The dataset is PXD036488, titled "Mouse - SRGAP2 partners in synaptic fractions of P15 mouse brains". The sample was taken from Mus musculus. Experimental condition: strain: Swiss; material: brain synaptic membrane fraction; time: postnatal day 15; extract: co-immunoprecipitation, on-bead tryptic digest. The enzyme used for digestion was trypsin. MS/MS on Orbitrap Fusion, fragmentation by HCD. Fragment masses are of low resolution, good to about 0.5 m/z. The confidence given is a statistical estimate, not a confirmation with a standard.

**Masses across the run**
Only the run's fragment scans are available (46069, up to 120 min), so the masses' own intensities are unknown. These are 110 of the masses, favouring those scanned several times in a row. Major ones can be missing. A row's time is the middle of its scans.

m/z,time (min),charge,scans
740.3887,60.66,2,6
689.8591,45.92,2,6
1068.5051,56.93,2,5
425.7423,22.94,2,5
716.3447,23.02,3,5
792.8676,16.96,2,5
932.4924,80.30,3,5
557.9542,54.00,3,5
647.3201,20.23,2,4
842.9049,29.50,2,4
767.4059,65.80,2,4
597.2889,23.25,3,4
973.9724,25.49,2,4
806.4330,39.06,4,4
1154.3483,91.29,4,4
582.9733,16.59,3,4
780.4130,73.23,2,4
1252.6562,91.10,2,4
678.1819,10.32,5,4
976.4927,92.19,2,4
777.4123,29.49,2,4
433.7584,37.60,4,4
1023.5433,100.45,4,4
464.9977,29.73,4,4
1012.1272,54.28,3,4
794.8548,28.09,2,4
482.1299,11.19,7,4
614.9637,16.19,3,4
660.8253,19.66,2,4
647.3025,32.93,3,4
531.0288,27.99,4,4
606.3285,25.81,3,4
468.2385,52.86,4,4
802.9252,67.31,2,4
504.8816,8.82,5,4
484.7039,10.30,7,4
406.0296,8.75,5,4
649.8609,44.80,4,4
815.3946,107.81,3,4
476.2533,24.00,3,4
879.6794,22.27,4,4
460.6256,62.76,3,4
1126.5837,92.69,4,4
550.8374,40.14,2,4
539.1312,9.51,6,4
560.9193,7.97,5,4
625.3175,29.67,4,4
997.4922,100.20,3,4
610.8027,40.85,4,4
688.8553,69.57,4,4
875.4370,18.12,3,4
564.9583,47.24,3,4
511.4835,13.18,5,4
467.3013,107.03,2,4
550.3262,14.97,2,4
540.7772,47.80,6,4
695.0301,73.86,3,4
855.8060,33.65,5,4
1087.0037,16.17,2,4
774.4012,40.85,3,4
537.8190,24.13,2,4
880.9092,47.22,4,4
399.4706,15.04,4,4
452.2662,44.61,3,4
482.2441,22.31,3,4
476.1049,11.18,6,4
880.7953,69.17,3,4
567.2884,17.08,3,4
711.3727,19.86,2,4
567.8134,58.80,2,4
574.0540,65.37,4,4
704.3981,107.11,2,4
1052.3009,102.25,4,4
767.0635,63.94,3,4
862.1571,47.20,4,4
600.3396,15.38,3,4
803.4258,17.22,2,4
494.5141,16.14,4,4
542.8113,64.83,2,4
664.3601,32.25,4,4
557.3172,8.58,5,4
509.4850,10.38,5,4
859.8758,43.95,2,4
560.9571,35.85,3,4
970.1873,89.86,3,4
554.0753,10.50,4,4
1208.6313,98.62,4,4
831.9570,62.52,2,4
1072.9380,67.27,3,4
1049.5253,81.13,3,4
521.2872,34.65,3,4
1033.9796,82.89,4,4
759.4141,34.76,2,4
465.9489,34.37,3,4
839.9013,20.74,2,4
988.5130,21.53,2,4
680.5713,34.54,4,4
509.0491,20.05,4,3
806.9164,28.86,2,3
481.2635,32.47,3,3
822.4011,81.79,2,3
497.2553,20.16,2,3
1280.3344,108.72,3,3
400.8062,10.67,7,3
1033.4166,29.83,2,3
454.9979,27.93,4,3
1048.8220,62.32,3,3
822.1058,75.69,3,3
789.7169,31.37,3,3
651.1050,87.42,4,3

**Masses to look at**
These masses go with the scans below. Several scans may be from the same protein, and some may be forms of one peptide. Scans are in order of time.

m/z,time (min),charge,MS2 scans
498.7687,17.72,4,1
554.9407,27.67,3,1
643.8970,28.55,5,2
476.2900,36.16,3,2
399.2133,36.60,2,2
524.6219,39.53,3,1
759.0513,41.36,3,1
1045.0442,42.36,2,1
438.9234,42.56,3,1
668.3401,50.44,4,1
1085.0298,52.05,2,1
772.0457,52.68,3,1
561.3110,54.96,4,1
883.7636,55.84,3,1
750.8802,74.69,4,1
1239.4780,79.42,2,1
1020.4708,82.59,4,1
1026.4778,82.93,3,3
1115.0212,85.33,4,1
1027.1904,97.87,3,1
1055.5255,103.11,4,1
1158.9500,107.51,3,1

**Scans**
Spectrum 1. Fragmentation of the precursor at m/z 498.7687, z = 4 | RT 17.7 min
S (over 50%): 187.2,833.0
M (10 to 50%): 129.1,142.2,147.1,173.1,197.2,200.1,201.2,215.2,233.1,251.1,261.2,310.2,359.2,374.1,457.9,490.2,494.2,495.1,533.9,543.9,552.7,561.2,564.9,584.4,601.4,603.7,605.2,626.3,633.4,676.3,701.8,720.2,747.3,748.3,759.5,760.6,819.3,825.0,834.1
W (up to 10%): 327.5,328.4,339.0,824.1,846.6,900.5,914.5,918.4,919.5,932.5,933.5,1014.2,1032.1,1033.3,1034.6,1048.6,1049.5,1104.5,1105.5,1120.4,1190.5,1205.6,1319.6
Fragment matches: y1-H2O 129.1; y1 147.1; a2 187.2; b2-H2O 197.2; y2-H2O 200.1; b2 215.2; b3-H2O 310.2; b3 or y3-H2O 328.4; y6²⁺ 339.0; y7²⁺ 374.1; precursor-H2O⁴⁺ 494.2; y5 561.2; b10-H2O²⁺ 564.9; y6 676.3; y13²⁺ 701.8; y7 747.3; y7+i 748.3; y14²⁺ 759.5; b15²⁺ or y15-H2O²⁺ 824.1; y15²⁺ 833.0; y8 846.6; b17-H2O²⁺ 914.5
Peptide: LTIFDARQNSVADTNKAK
Reliability: very high

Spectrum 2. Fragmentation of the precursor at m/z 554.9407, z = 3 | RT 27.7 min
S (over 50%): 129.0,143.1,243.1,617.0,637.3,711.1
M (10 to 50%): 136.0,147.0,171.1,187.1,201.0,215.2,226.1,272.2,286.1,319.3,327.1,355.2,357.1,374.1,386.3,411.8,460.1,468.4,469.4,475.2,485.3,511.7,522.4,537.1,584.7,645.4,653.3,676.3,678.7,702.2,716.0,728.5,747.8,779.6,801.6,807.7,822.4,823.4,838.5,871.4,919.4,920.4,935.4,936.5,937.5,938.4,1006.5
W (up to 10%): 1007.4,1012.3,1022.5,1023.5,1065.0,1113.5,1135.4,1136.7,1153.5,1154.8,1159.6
Fragment matches: a2 215.2; b2 243.1; y5²⁺ 327.1; b3-NH3 357.1; b3 374.1; y11³⁺ 411.8; y8²⁺ 468.4; y9²⁺ 511.7; y11²⁺ 617.0; y12²⁺ 645.4; y5 653.3; y13²⁺ 711.1; b7 728.5; y7 838.5; y8 935.4; y8+i 936.5; y9 1022.5; y9+i 1023.5; y10 1135.4
Peptide: NQMGPISPGKPM(ox)FSR
Reliability: very high

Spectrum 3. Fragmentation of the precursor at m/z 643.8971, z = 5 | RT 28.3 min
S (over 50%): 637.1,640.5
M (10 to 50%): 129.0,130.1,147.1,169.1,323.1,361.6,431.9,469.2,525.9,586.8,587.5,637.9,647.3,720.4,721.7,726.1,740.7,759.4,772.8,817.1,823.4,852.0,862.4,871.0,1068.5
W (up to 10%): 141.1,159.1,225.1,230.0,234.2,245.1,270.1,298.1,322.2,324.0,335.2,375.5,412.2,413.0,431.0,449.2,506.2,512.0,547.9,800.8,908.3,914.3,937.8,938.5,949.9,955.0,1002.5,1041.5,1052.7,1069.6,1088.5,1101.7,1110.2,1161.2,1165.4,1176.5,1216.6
Fragment matches: y1-H2O 129.0; y1 147.1; b2-NH3 169.1; y4²⁺ 225.1; y2 234.2; b3-NH3 298.1; y6²⁺ 323.1; y3 335.2; b4-H2O 412.2; y4 449.2; y10²⁺ 586.8; y11²⁺ 637.1; precursor-H2O⁵⁺ 640.5; y19³⁺ 740.7; y14²⁺ 823.4; y22³⁺ 862.4; y15-H2O²⁺ 871.0; b16²⁺ 914.3; y16²⁺ 937.8; y18²⁺ 1052.7; y19²⁺ 1110.2
Peptide: QGEDNSHTQDTEDLEKDTREELPVNTSK
Reliability: very high

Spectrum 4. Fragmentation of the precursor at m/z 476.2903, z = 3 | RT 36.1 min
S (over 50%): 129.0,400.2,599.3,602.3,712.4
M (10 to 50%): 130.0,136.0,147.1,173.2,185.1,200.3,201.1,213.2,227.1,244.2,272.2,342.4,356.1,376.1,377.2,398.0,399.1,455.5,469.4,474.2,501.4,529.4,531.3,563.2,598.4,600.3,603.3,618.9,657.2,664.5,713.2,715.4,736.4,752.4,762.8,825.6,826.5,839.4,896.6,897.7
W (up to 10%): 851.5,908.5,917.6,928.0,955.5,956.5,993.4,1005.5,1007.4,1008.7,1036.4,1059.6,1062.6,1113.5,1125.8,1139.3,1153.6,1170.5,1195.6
Fragment matches: y1-H2O 129.0; y1 147.1; y3 400.2; y4 531.3; b10²⁺ 563.2; b5 599.3; b5+i 600.3; y5 602.3; y5+i 603.3; y11²⁺ 657.2; b6 712.4; b6+i 713.2; y6 715.4; b7 825.6; b7+i 826.5; b8 896.6; b8+i 897.7
Peptide: LTRLDILAMPRK
Reliability: very high

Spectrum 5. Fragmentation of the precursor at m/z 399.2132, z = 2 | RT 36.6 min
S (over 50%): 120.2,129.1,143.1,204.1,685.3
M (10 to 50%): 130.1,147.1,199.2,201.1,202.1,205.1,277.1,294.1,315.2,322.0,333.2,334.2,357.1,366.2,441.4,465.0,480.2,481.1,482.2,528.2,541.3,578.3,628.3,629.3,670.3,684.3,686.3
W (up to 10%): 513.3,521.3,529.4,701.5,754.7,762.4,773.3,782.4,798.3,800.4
Fragment matches: Imm-F 120.2; y1-H2O 129.1; a2 143.1; y1 147.1; y2 204.1; y3 333.2; y4 480.2; y6 684.3
Peptide: LGFFEGK
Reliability: high

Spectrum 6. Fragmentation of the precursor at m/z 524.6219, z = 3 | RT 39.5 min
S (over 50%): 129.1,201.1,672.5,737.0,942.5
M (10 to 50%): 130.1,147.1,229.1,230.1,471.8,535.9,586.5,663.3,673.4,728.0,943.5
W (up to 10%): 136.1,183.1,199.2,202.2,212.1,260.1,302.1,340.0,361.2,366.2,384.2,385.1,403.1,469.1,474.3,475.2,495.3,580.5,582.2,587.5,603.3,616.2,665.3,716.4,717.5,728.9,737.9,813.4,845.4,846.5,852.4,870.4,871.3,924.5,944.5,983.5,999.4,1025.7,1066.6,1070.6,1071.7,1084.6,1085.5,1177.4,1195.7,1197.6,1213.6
Fragment matches: y1-H2O 129.1; y1 147.1; a2 199.2; y2 260.1; b4 469.1; y4 474.3; y4+i 475.2; b7 813.4; b8-H2O 852.4; b8 870.4; b11 1213.6
Peptide: ILELQDTGDLDVLK
Reliability: high

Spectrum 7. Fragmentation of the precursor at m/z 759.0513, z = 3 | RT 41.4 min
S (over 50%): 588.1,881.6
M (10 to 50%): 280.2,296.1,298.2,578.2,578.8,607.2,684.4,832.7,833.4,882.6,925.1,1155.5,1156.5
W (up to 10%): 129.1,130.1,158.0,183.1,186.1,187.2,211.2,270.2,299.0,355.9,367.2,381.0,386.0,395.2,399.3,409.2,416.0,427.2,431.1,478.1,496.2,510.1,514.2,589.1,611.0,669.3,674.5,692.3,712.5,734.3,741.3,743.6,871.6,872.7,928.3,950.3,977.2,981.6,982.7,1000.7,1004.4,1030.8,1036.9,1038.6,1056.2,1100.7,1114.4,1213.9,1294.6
Fragment matches: b3-H2O 296.1; b4-H2O 409.2; b4 427.2; b5-H2O 496.2; y12²⁺ 578.2; y18³⁺ 588.1; y14²⁺ 684.4; y17²⁺ 832.7; y18-H2O²⁺ or b19²⁺ 872.7; y18²⁺ 881.6; y19²⁺ 925.1; y20²⁺ 981.6; y12 1155.5; y12+i 1156.5
Peptide: ESPLSPPTVPDPGGATPGSARER
Reliability: high

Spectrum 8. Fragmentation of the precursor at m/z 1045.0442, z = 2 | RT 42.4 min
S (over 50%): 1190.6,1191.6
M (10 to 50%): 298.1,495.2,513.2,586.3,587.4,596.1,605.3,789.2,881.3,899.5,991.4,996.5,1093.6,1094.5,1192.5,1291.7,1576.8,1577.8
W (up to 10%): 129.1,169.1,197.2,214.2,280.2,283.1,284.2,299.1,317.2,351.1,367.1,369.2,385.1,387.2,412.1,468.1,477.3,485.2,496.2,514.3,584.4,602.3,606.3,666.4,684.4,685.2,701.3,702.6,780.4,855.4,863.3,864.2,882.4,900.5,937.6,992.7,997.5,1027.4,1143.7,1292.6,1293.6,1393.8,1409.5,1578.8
Fragment matches: b5 412.1; a6 485.2; b6-H2O 495.2; b6 513.2; b6+i 514.3; y5 586.3; y5+i 587.4; y11²⁺ 596.1; y6-NH3 684.4; y6 701.3; b9-H2O 780.4; y15²⁺ 789.2; b10-H2O or y8-H2O 881.3; y8 899.5; y8+i 900.5; y18²⁺ 937.6; y9 or b11 996.5; y10 1093.6; y10+i 1094.5; y11 1190.6; y11+i 1191.6; y12 1291.7; y12+i 1292.6; y15 1576.8; y15+i 1577.8
Peptide: GASPVTPSTTPPPPTDPQLTK
Reliability: very high

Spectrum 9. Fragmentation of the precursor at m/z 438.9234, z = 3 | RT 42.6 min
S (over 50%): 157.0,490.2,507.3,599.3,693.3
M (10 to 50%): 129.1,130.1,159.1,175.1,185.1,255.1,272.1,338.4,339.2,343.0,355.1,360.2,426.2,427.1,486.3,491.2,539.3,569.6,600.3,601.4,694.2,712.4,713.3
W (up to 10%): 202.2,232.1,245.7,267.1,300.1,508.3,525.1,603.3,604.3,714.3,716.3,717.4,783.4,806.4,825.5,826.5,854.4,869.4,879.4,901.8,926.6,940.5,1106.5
Relative to scan 4, this peptide measures about 112.10 Da lighter. The peaks in common include scan 4's b5, b6 and b7. Moved by the same mass: scan 4's y5 to 490.2 (y4 here), y6 to 603.3 (y5 here).
Fragment matches: y1-H2O 157.0; y1 175.1; y4²⁺ 245.7; y2-NH3 255.1; y2 272.1; b5²⁺ 300.1; a3 343.0; y4 490.2; y4+i 491.2; b5 599.3; b5+i 600.3; y5 603.3; b6 712.4; b6+i 713.3; y6 716.3; b7 825.5; b7+i 826.5
Peptide: LTRLDILAM(ox)PR
Reliability: very high

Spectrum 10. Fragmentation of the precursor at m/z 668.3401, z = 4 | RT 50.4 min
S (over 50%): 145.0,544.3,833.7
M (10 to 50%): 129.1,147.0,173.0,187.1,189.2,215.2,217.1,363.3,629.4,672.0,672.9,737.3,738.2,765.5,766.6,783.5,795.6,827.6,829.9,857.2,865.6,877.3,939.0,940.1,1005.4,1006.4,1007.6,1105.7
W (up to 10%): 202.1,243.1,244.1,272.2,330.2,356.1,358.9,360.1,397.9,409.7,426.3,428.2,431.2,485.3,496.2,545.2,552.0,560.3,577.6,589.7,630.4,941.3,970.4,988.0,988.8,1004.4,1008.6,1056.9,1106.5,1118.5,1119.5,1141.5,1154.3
Fragment matches: a2 145.0; b2 173.0; y2-H2O 244.1; b4-H2O 356.1; b8²⁺ 397.9; y10²⁺ 544.3; y17³⁺ 577.6; y12²⁺ or a7 629.4; y13²⁺ 672.9; y14²⁺ 737.3; y15²⁺ 765.5; y22³⁺ 766.6; b16-H2O²⁺ 783.5; y23³⁺ 795.6; y16²⁺ 829.9; y24³⁺ 833.7; y17²⁺ 865.6; y18²⁺ 939.0; y19²⁺ 1007.6; y20²⁺ 1056.9; y21²⁺ 1105.7; b11 1141.5
Peptide: TANSSPVHFAEGQSGLPAFSPGRLSR
Reliability: very high

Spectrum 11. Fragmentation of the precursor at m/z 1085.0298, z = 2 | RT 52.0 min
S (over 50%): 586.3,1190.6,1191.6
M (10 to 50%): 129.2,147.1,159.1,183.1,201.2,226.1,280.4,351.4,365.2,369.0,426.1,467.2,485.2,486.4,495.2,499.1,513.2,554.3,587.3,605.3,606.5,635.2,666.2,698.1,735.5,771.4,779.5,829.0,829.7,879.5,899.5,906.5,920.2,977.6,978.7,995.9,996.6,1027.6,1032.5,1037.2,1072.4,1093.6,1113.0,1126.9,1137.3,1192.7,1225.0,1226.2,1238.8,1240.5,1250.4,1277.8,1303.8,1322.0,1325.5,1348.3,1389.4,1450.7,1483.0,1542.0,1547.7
Relative to scan 8, this peptide measures about 79.97 Da heavier. Recurring here: that scan's b6, y5, y8, y10 and y11. Shifted by that mass, divided by the ion's charge: scan 8's y15²⁺ to 829.0, y18²⁺ to 977.6.
Fragment matches: b2 or y1-H2O 129.2; y1 147.1; a6 485.2; b6-H2O 495.2; b6 513.2; y5 586.3; y5+i 587.3; y15²⁺ 829.0; y16²⁺ 879.5; y8 899.5; y18²⁺ 977.6; y9 996.6; y10 1093.6; y11 1190.6; y11+i 1191.6; b15-H2O 1450.7
Peptide: GASPVTPSTT(ph)PPPPTDPQLTK
Reliability: moderate
Runners-up: GASPVTPS(ph)TTPPPPTDPQLTK, very low; GASPVTPST(ph)TPPPPTDPQLTK, very low

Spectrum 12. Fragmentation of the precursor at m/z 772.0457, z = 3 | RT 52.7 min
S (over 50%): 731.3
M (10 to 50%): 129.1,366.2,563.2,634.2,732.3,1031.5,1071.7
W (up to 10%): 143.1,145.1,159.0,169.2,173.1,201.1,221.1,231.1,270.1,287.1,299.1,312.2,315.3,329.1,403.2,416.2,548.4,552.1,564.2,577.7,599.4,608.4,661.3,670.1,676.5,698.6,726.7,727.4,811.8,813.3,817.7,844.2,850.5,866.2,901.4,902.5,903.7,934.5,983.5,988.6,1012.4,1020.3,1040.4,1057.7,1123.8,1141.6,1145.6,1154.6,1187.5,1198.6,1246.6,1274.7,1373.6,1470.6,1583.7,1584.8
Relative to scan 10, the neutral mass is about 356.22 Da lighter. Recurring here: that scan's b2 and b11. Moved by the same mass, divided by the ion's charge: that scan's y10²⁺ to 366.2 (y7²⁺ here).
Fragment matches: a2 145.1; b2 173.1; b3-NH3 270.1; b3 287.1; y3-NH3 312.2; y3 329.1; y7²⁺ 366.2; y4 416.2; y5 563.2; y5+i 564.2; y6 634.2; y7 731.3; y7+i 732.3; y8 844.2; y9 901.4; y9+i 902.5; y10 988.6; b10 1012.4; y21²⁺ 1071.7; b11 1141.6; b12 1198.6; y14 1373.6; b15 1470.6; b16 1583.7; b16+i 1584.8
Peptide: TANSSPVHFAEGQSGLPAFSPGR
Reliability: very high

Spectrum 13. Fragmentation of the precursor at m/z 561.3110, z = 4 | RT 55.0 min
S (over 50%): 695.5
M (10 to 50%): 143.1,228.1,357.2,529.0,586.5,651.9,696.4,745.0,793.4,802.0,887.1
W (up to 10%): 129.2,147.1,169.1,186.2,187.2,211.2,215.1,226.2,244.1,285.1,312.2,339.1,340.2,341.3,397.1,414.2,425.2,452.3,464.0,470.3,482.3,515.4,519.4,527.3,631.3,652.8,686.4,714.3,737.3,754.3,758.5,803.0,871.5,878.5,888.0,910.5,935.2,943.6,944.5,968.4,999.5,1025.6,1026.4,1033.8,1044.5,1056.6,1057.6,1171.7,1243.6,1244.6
Fragment matches: y1-H2O 129.2; y1 147.1; b2-NH3 211.2; b2 228.1; b3-H2O 339.1; b3-NH3 340.2; y3-H2O 341.3; b3 357.2; b4-H2O 452.3; b4 470.3; y4 515.4; b5 527.3; y9²⁺ or y14-H2O³⁺ 529.0; y10²⁺ 586.5; y11²⁺ 651.9; b13²⁺ or y12-H2O²⁺ 686.4; y12²⁺ 695.5; b7-NH3 737.3; y13²⁺ 745.0; b7 754.3; y6 758.5; y14-NH3²⁺ or y14-H2O²⁺ 793.4; y14²⁺ 802.0; y7 871.5; y16²⁺ 887.1; y17²⁺ 943.6; y9 1056.6; y9+i 1057.6; y10 1171.7; b12 1243.6; b12+i 1244.6
Peptide: LNEIGLNVSMDGQLKDRLVK
Reliability: very high

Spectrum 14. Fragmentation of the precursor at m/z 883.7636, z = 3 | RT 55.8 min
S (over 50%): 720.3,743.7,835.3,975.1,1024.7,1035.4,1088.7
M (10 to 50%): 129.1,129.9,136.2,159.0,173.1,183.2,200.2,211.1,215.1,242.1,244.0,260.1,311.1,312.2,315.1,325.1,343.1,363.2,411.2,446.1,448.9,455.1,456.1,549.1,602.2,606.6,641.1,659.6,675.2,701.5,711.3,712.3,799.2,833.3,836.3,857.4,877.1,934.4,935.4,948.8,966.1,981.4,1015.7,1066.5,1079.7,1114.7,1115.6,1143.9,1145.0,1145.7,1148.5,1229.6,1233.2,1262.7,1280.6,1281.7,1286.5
Fragment matches: y1-H2O 129.1; Imm-W 159.0; b2 173.1; b3-H2O 242.1; b3 260.1; b4-H2O 343.1; y3 363.2; b5-H2O 456.1; y4 549.1; b6 602.2; y7 720.3; y8 835.3; y8+i 836.3; b9-H2O 857.4; y9 934.4; y9+i 935.4; y18²⁺ 975.1; y19-H2O²⁺ 1015.7; y19²⁺ 1024.7; y10 1035.4; y20²⁺ 1088.7; b22²⁺ 1143.9; y21²⁺ 1145.0; y11 1148.5; y12 1262.7
Peptide: GDSTLQVSSRLNENLTVN(deam)GGGWSEK
Reliability: very high

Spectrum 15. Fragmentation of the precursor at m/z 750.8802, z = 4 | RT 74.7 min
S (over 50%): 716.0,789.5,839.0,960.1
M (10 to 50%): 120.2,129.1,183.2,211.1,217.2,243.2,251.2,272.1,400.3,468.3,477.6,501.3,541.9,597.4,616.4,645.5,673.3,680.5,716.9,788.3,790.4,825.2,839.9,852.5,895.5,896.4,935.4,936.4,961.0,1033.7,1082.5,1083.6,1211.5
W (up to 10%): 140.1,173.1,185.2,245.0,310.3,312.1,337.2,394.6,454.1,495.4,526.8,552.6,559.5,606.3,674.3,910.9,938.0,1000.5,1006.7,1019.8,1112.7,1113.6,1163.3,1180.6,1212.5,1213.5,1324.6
Fragment matches: a1 or y1-H2O 129.1; b3²⁺ 185.2; y4²⁺ 251.2; b2 272.1; y6²⁺ 337.2; y7²⁺ 394.6; y3 400.3; y8²⁺ 468.3; b12³⁺ 477.6; b8²⁺ 495.4; y4 501.3; b13³⁺ 526.8; y9²⁺ or y14-H2O³⁺ 541.9; b15³⁺ or y10-H2O²⁺ 597.4; y10²⁺ 606.3; b10²⁺ or y5 616.4; y6 673.3; y6+i 674.3; b11²⁺ 680.5; b12²⁺ 716.0; y7 788.3; b13²⁺ 789.5; b14²⁺ 839.0; b7 852.5; b15²⁺ 895.5; y8 935.4; y8+i 936.4; b16²⁺ 960.1; y17²⁺ 1006.7; b17²⁺ 1033.7; y9 1082.5; y9+i 1083.6; y10 1211.5; y10+i 1212.5; y11 1324.6
Peptide: RDPQELLHNQQAFVIEFFDGDTPRK
Reliability: very high

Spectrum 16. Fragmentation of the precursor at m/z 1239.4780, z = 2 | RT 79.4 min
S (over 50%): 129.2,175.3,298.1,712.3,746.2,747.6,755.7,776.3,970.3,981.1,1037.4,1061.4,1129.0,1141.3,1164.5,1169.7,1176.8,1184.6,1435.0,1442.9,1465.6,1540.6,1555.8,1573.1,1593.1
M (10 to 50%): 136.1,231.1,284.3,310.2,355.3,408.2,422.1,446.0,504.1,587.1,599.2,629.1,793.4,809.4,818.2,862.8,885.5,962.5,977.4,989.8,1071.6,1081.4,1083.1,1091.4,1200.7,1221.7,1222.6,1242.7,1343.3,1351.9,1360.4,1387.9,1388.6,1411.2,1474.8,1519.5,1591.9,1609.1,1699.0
Fragment matches: none
Peptide: not identified

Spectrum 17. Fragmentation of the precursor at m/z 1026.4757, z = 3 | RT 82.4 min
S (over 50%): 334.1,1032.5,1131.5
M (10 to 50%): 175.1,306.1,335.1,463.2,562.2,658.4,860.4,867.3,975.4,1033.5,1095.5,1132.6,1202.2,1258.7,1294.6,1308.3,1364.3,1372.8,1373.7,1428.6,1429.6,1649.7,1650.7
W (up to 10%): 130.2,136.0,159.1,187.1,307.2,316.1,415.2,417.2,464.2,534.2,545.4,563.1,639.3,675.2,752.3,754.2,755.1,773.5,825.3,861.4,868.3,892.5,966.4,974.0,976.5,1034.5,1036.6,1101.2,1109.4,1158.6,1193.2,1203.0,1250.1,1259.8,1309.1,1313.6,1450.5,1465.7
Fragment matches: Imm-Y 136.0; Imm-W 159.1; y1 175.1; a2 306.1; b2-H2O 316.1; b2 334.1; y3 417.2; b3 463.2; b3+i 464.2; a4 534.2; y4 545.4; b4 562.2; b4+i 563.1; y5 658.4; b5 675.2; b13-H2O²⁺ 754.2; y6 773.5; y15²⁺ 825.3; y7 860.4; y7+i 861.4; b16²⁺ 892.5; b17²⁺ 974.0; y8 975.4; y8+i 976.5; y9 1032.5; y9+i 1033.5; y19²⁺ 1036.6; y20²⁺ 1101.2; b20²⁺ 1109.4; y10 1131.5; y10+i 1132.6; y21²⁺ 1158.6; y22-H2O²⁺ 1193.2; y22²⁺ 1202.2; y23²⁺ 1258.7; y11 1294.6; y24²⁺ 1308.3; b11 1313.6; y25²⁺ 1372.8; b12 1428.6; b12+i 1429.6; y15 1649.7; y15+i 1650.7
Peptide: FWEVISDEHGIDPSGNYVGDSDLQLER
Reliability: very high

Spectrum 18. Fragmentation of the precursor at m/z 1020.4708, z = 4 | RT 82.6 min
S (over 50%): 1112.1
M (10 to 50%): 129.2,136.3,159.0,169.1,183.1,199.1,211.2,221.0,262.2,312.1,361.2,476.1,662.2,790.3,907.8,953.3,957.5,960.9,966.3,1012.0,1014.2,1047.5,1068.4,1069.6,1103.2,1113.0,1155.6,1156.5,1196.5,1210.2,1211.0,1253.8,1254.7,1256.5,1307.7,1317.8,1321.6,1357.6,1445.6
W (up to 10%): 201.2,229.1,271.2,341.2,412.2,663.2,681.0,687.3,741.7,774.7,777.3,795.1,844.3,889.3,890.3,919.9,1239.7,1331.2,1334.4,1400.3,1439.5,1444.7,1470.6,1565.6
Fragment matches: Imm-W 159.0; y2 262.2; b3-H2O 341.2; y3 361.2; y4 476.1; y5 662.2; b11²⁺ 687.3; b20³⁺ 741.7; y6 790.3; b15²⁺ 889.3; b25³⁺ 907.8; y7 953.3; b18²⁺ 1012.0; b19²⁺ 1047.5; y8 1068.4; y8+i 1069.6; b20-H2O²⁺ 1103.2; b20²⁺ 1112.1; y9 1155.6; y9+i 1156.5; b22²⁺ 1210.2; y10 1256.5; b24²⁺ 1317.8; y35³⁺ 1321.6; y11 1357.6
Peptide: DWGRNWSDRSIFSGIGSTAEPVSQSTTSDYQWDVSR via the M+1 peak
Reliability: very high

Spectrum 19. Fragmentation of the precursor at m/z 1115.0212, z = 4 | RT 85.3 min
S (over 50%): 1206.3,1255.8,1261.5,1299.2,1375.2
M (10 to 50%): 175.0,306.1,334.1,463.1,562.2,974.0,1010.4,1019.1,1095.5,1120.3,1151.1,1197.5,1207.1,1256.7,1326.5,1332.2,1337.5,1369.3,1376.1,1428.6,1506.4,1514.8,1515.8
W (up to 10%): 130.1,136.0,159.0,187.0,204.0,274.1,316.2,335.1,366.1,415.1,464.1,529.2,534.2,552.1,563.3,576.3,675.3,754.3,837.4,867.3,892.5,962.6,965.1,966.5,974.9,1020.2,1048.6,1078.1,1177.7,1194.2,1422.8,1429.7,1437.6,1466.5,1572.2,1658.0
Fragment matches: y1-NH3 130.1; Imm-Y 136.0; Imm-W 159.0; a2 306.1; b2-H2O 316.2; b2 334.1; b3 463.1; b3+i 464.1; y5 529.2; a4 534.2; b4 562.2; b4+i 563.3; b5 675.3; y7-H2O 754.3; y22³⁺ 837.4; b16²⁺ 892.5; y16²⁺ 962.6; b17²⁺ 974.0; y27³⁺ 1010.4; y17²⁺ 1019.1; y28³⁺ 1048.6; y19²⁺ or b30³⁺ 1120.3; y31³⁺ 1151.1; y20²⁺ 1177.7; y10 1197.5; y21²⁺ 1206.3; y22²⁺ 1255.8; y34³⁺ 1261.5; y35³⁺ 1299.2; y36³⁺ 1332.2; y23²⁺ 1337.5; y37-H2O³⁺ or y37-NH3³⁺ 1369.3; y37³⁺ 1375.2; y25²⁺ 1422.8; b12 1428.6; b12+i 1429.7; y26²⁺ 1466.5; y27²⁺ 1514.8; y28²⁺ 1572.2
Peptide: FWEVISDEHGIDPSGNYVGDSDLQLERISVYYNEASSHK via the M+1 peak
Reliability: high

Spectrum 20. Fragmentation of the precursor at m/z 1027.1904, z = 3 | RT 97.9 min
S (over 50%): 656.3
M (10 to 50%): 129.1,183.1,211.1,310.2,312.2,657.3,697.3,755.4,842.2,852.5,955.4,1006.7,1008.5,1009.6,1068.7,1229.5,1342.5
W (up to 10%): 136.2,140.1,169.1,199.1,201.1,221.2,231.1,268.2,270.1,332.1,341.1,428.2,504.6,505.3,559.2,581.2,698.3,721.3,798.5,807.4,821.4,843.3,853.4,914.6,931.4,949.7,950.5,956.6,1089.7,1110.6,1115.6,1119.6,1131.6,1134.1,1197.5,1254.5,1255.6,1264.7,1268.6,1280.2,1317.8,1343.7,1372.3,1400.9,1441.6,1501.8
Fragment matches: y1-H2O 129.1; Imm-Y 136.2; b2-NH3 211.1; y5 559.2; y6 656.3; y6+i 657.3; b13²⁺ 721.3; y7 755.4; b15²⁺ 821.4; y8 842.2; y8+i 843.3; b17²⁺ 914.6; b18²⁺ 949.7; y9 955.4; b19²⁺ 1006.7; b21-H2O²⁺ 1110.6; b21²⁺ 1119.6; b11 1229.5; b12 1342.5; b13 1441.6
Peptide: NLNQHSGSYEVIVAEGEALLLSVPPGEEK
Reliability: high

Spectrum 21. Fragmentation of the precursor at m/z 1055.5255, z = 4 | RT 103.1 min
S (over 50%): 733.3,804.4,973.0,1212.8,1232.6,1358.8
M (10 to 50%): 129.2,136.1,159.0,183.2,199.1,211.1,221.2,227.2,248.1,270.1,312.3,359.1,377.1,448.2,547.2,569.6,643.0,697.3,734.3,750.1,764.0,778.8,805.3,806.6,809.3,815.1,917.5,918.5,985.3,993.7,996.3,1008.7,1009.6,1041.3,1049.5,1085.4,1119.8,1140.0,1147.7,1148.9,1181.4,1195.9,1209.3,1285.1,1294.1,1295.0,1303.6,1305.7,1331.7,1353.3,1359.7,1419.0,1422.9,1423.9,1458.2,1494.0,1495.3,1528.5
Fragment matches: Imm-Y 136.1; Imm-W 159.0; a2 199.1; b2 227.2; y2 248.1; y3-H2O 359.1; y3 377.1; y4 448.2; y5 547.2; y6 733.3; y6+i 734.3; y7 804.4; y7+i 805.3; y8 917.5; b27³⁺ 996.3; b19²⁺ 1041.3; y20²⁺ 1147.7; b21²⁺ 1148.9; b22²⁺ 1212.8; y11 1232.6; b23-H2O²⁺ 1285.1; b23²⁺ 1294.1; y12 1303.6; y36³⁺ 1331.7; b24²⁺ 1358.8; b25²⁺ 1422.9; b26²⁺ 1458.2; b27²⁺ 1494.0
Peptide: LISDTVGQRVDEIDAAIQRSQQYEQAADAELAWVAETK via the M+1 peak
Reliability: low
Runners-up: LISDTVGQRVDEIDAAIQRSQQYEQ(deam)AADAELAWVAETK, very low; LISDTVGQRVDEIDAAIQ(deam)RSQQYEQAADAELAWVAETK, very low

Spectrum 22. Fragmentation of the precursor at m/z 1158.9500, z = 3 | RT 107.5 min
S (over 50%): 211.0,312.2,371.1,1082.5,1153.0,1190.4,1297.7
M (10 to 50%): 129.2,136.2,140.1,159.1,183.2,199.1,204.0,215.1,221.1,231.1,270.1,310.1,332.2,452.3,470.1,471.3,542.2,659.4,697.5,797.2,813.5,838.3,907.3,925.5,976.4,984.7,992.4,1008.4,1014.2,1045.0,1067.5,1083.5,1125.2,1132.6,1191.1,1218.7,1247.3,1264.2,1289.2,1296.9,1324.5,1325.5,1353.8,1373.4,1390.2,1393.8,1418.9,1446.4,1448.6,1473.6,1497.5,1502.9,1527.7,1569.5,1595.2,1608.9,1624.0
Fragment matches: y1-H2O 129.2; y2 204.0; b3 371.1; b4-H2O 452.3; b4 470.1; y5 471.3; b6 697.5; y11 or y20²⁺ 984.7; b21²⁺ or y23-H2O²⁺ 1132.6; precursor-H2O³⁺ 1153.0; y24²⁺ 1190.4; y27²⁺ 1353.8; y29²⁺ 1446.4
Peptide: QLEVINAIVDPSLNLDLLMGNRAPSGSGQPGLGK via the M+1 peak
Reliability: very low
Runners-up: QLEVINAIVDPSLN(deam)LDLLMGNRAPSGSGQPGLGK, very low

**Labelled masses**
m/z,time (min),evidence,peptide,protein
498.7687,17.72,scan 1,LTIFDARQNSVADTNKAK,Mtmr1
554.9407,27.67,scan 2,NQMGPISPGKPM(ox)FSR,Fam120c
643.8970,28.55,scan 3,QGEDNSHTQDTEDLEKDTREELPVNTSK,Mtdh
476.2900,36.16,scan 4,LTRLDILAMPRK,Cep170b
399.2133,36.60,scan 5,LGFFEGK,Map4 (or a close relative)
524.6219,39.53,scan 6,ILELQDTGDLDVLK,-
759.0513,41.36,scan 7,ESPLSPPTVPDPGGATPGSARER,Cep170b
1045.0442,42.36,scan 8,GASPVTPSTTPPPPTDPQLTK,Cep170b
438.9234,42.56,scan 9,LTRLDILAM(ox)PR,Cep170b
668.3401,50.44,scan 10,TANSSPVHFAEGQSGLPAFSPGRLSR,Cacna1b
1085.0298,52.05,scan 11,GASPVTPSTT(ph)PPPPTDPQLTK (site uncertain),Cep170b
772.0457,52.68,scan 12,TANSSPVHFAEGQSGLPAFSPGR,Cacna1b
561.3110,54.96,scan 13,LNEIGLNVSMDGQLKDRLVK,Map4 (or a close relative)
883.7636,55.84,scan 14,GDSTLQVSSRLNENLTVN(deam)GGGWSEK,Mtdh
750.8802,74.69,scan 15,RDPQELLHNQQAFVIEFFDGDTPRK,Cep170b
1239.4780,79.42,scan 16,unknown,-
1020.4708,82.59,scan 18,DWGRNWSDRSIFSGIGSTAEPVSQSTTSDYQWDVSR via the M+1 peak,Mtdh
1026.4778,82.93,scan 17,FWEVISDEHGIDPSGNYVGDSDLQLER,Tubb3
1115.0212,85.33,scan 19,FWEVISDEHGIDPSGNYVGDSDLQLERISVYYNEASSHK via the M+1 peak,Tubb3
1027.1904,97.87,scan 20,NLNQHSGSYEVIVAEGEALLLSVPPGEEK,Macf1
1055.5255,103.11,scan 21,LISDTVGQRVDEIDAAIQRSQQYEQAADAELAWVAETK via the M+1 peak (only a guess),"Macf1, if the peptide is right"
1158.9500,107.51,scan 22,QLEVINAIVDPSLNLDLLMGNRAPSGSGQPGLGK via the M+1 peak (only a guess),"Cep170b, if the peptide is right"

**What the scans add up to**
- Scans 3, 14 and 18: 3 peptides of Protein LYRIC (Mtdh, Q80WJ7). These scans cover residues 264-288, 332-367 and 449-476 of its 579 residues.
- Scans 4, 7, 8, 9, 11 and 15: 5 peptides of Centrosomal protein of 170 kDa protein B (Cep170b, Q80U49). These scans cover residues 392-416, 532-552, 977-999 and 1151-1162 of its 1574 residues. Scan 22 may belong here too.
- Scans 5 and 13: 2 peptides of Isoform 4 of Microtubule-associated protein 4 (Map4, P27546-4). These scans cover residues 52-71 and 81-87 of its 902 residues. Each could also come from a close relative.
- Scans 10 and 12: 2 peptides of Voltage-dependent N-type calcium channel subunit alpha-1B (Cacna1b, O55017). These scans cover residues 2193-2218 of its 2327 residues.
- Scans 17 and 19: 2 peptides of Tubulin beta-3 chain (Tubb3, Q9ERD7). These scans cover residues 20-58 of its 450 residues.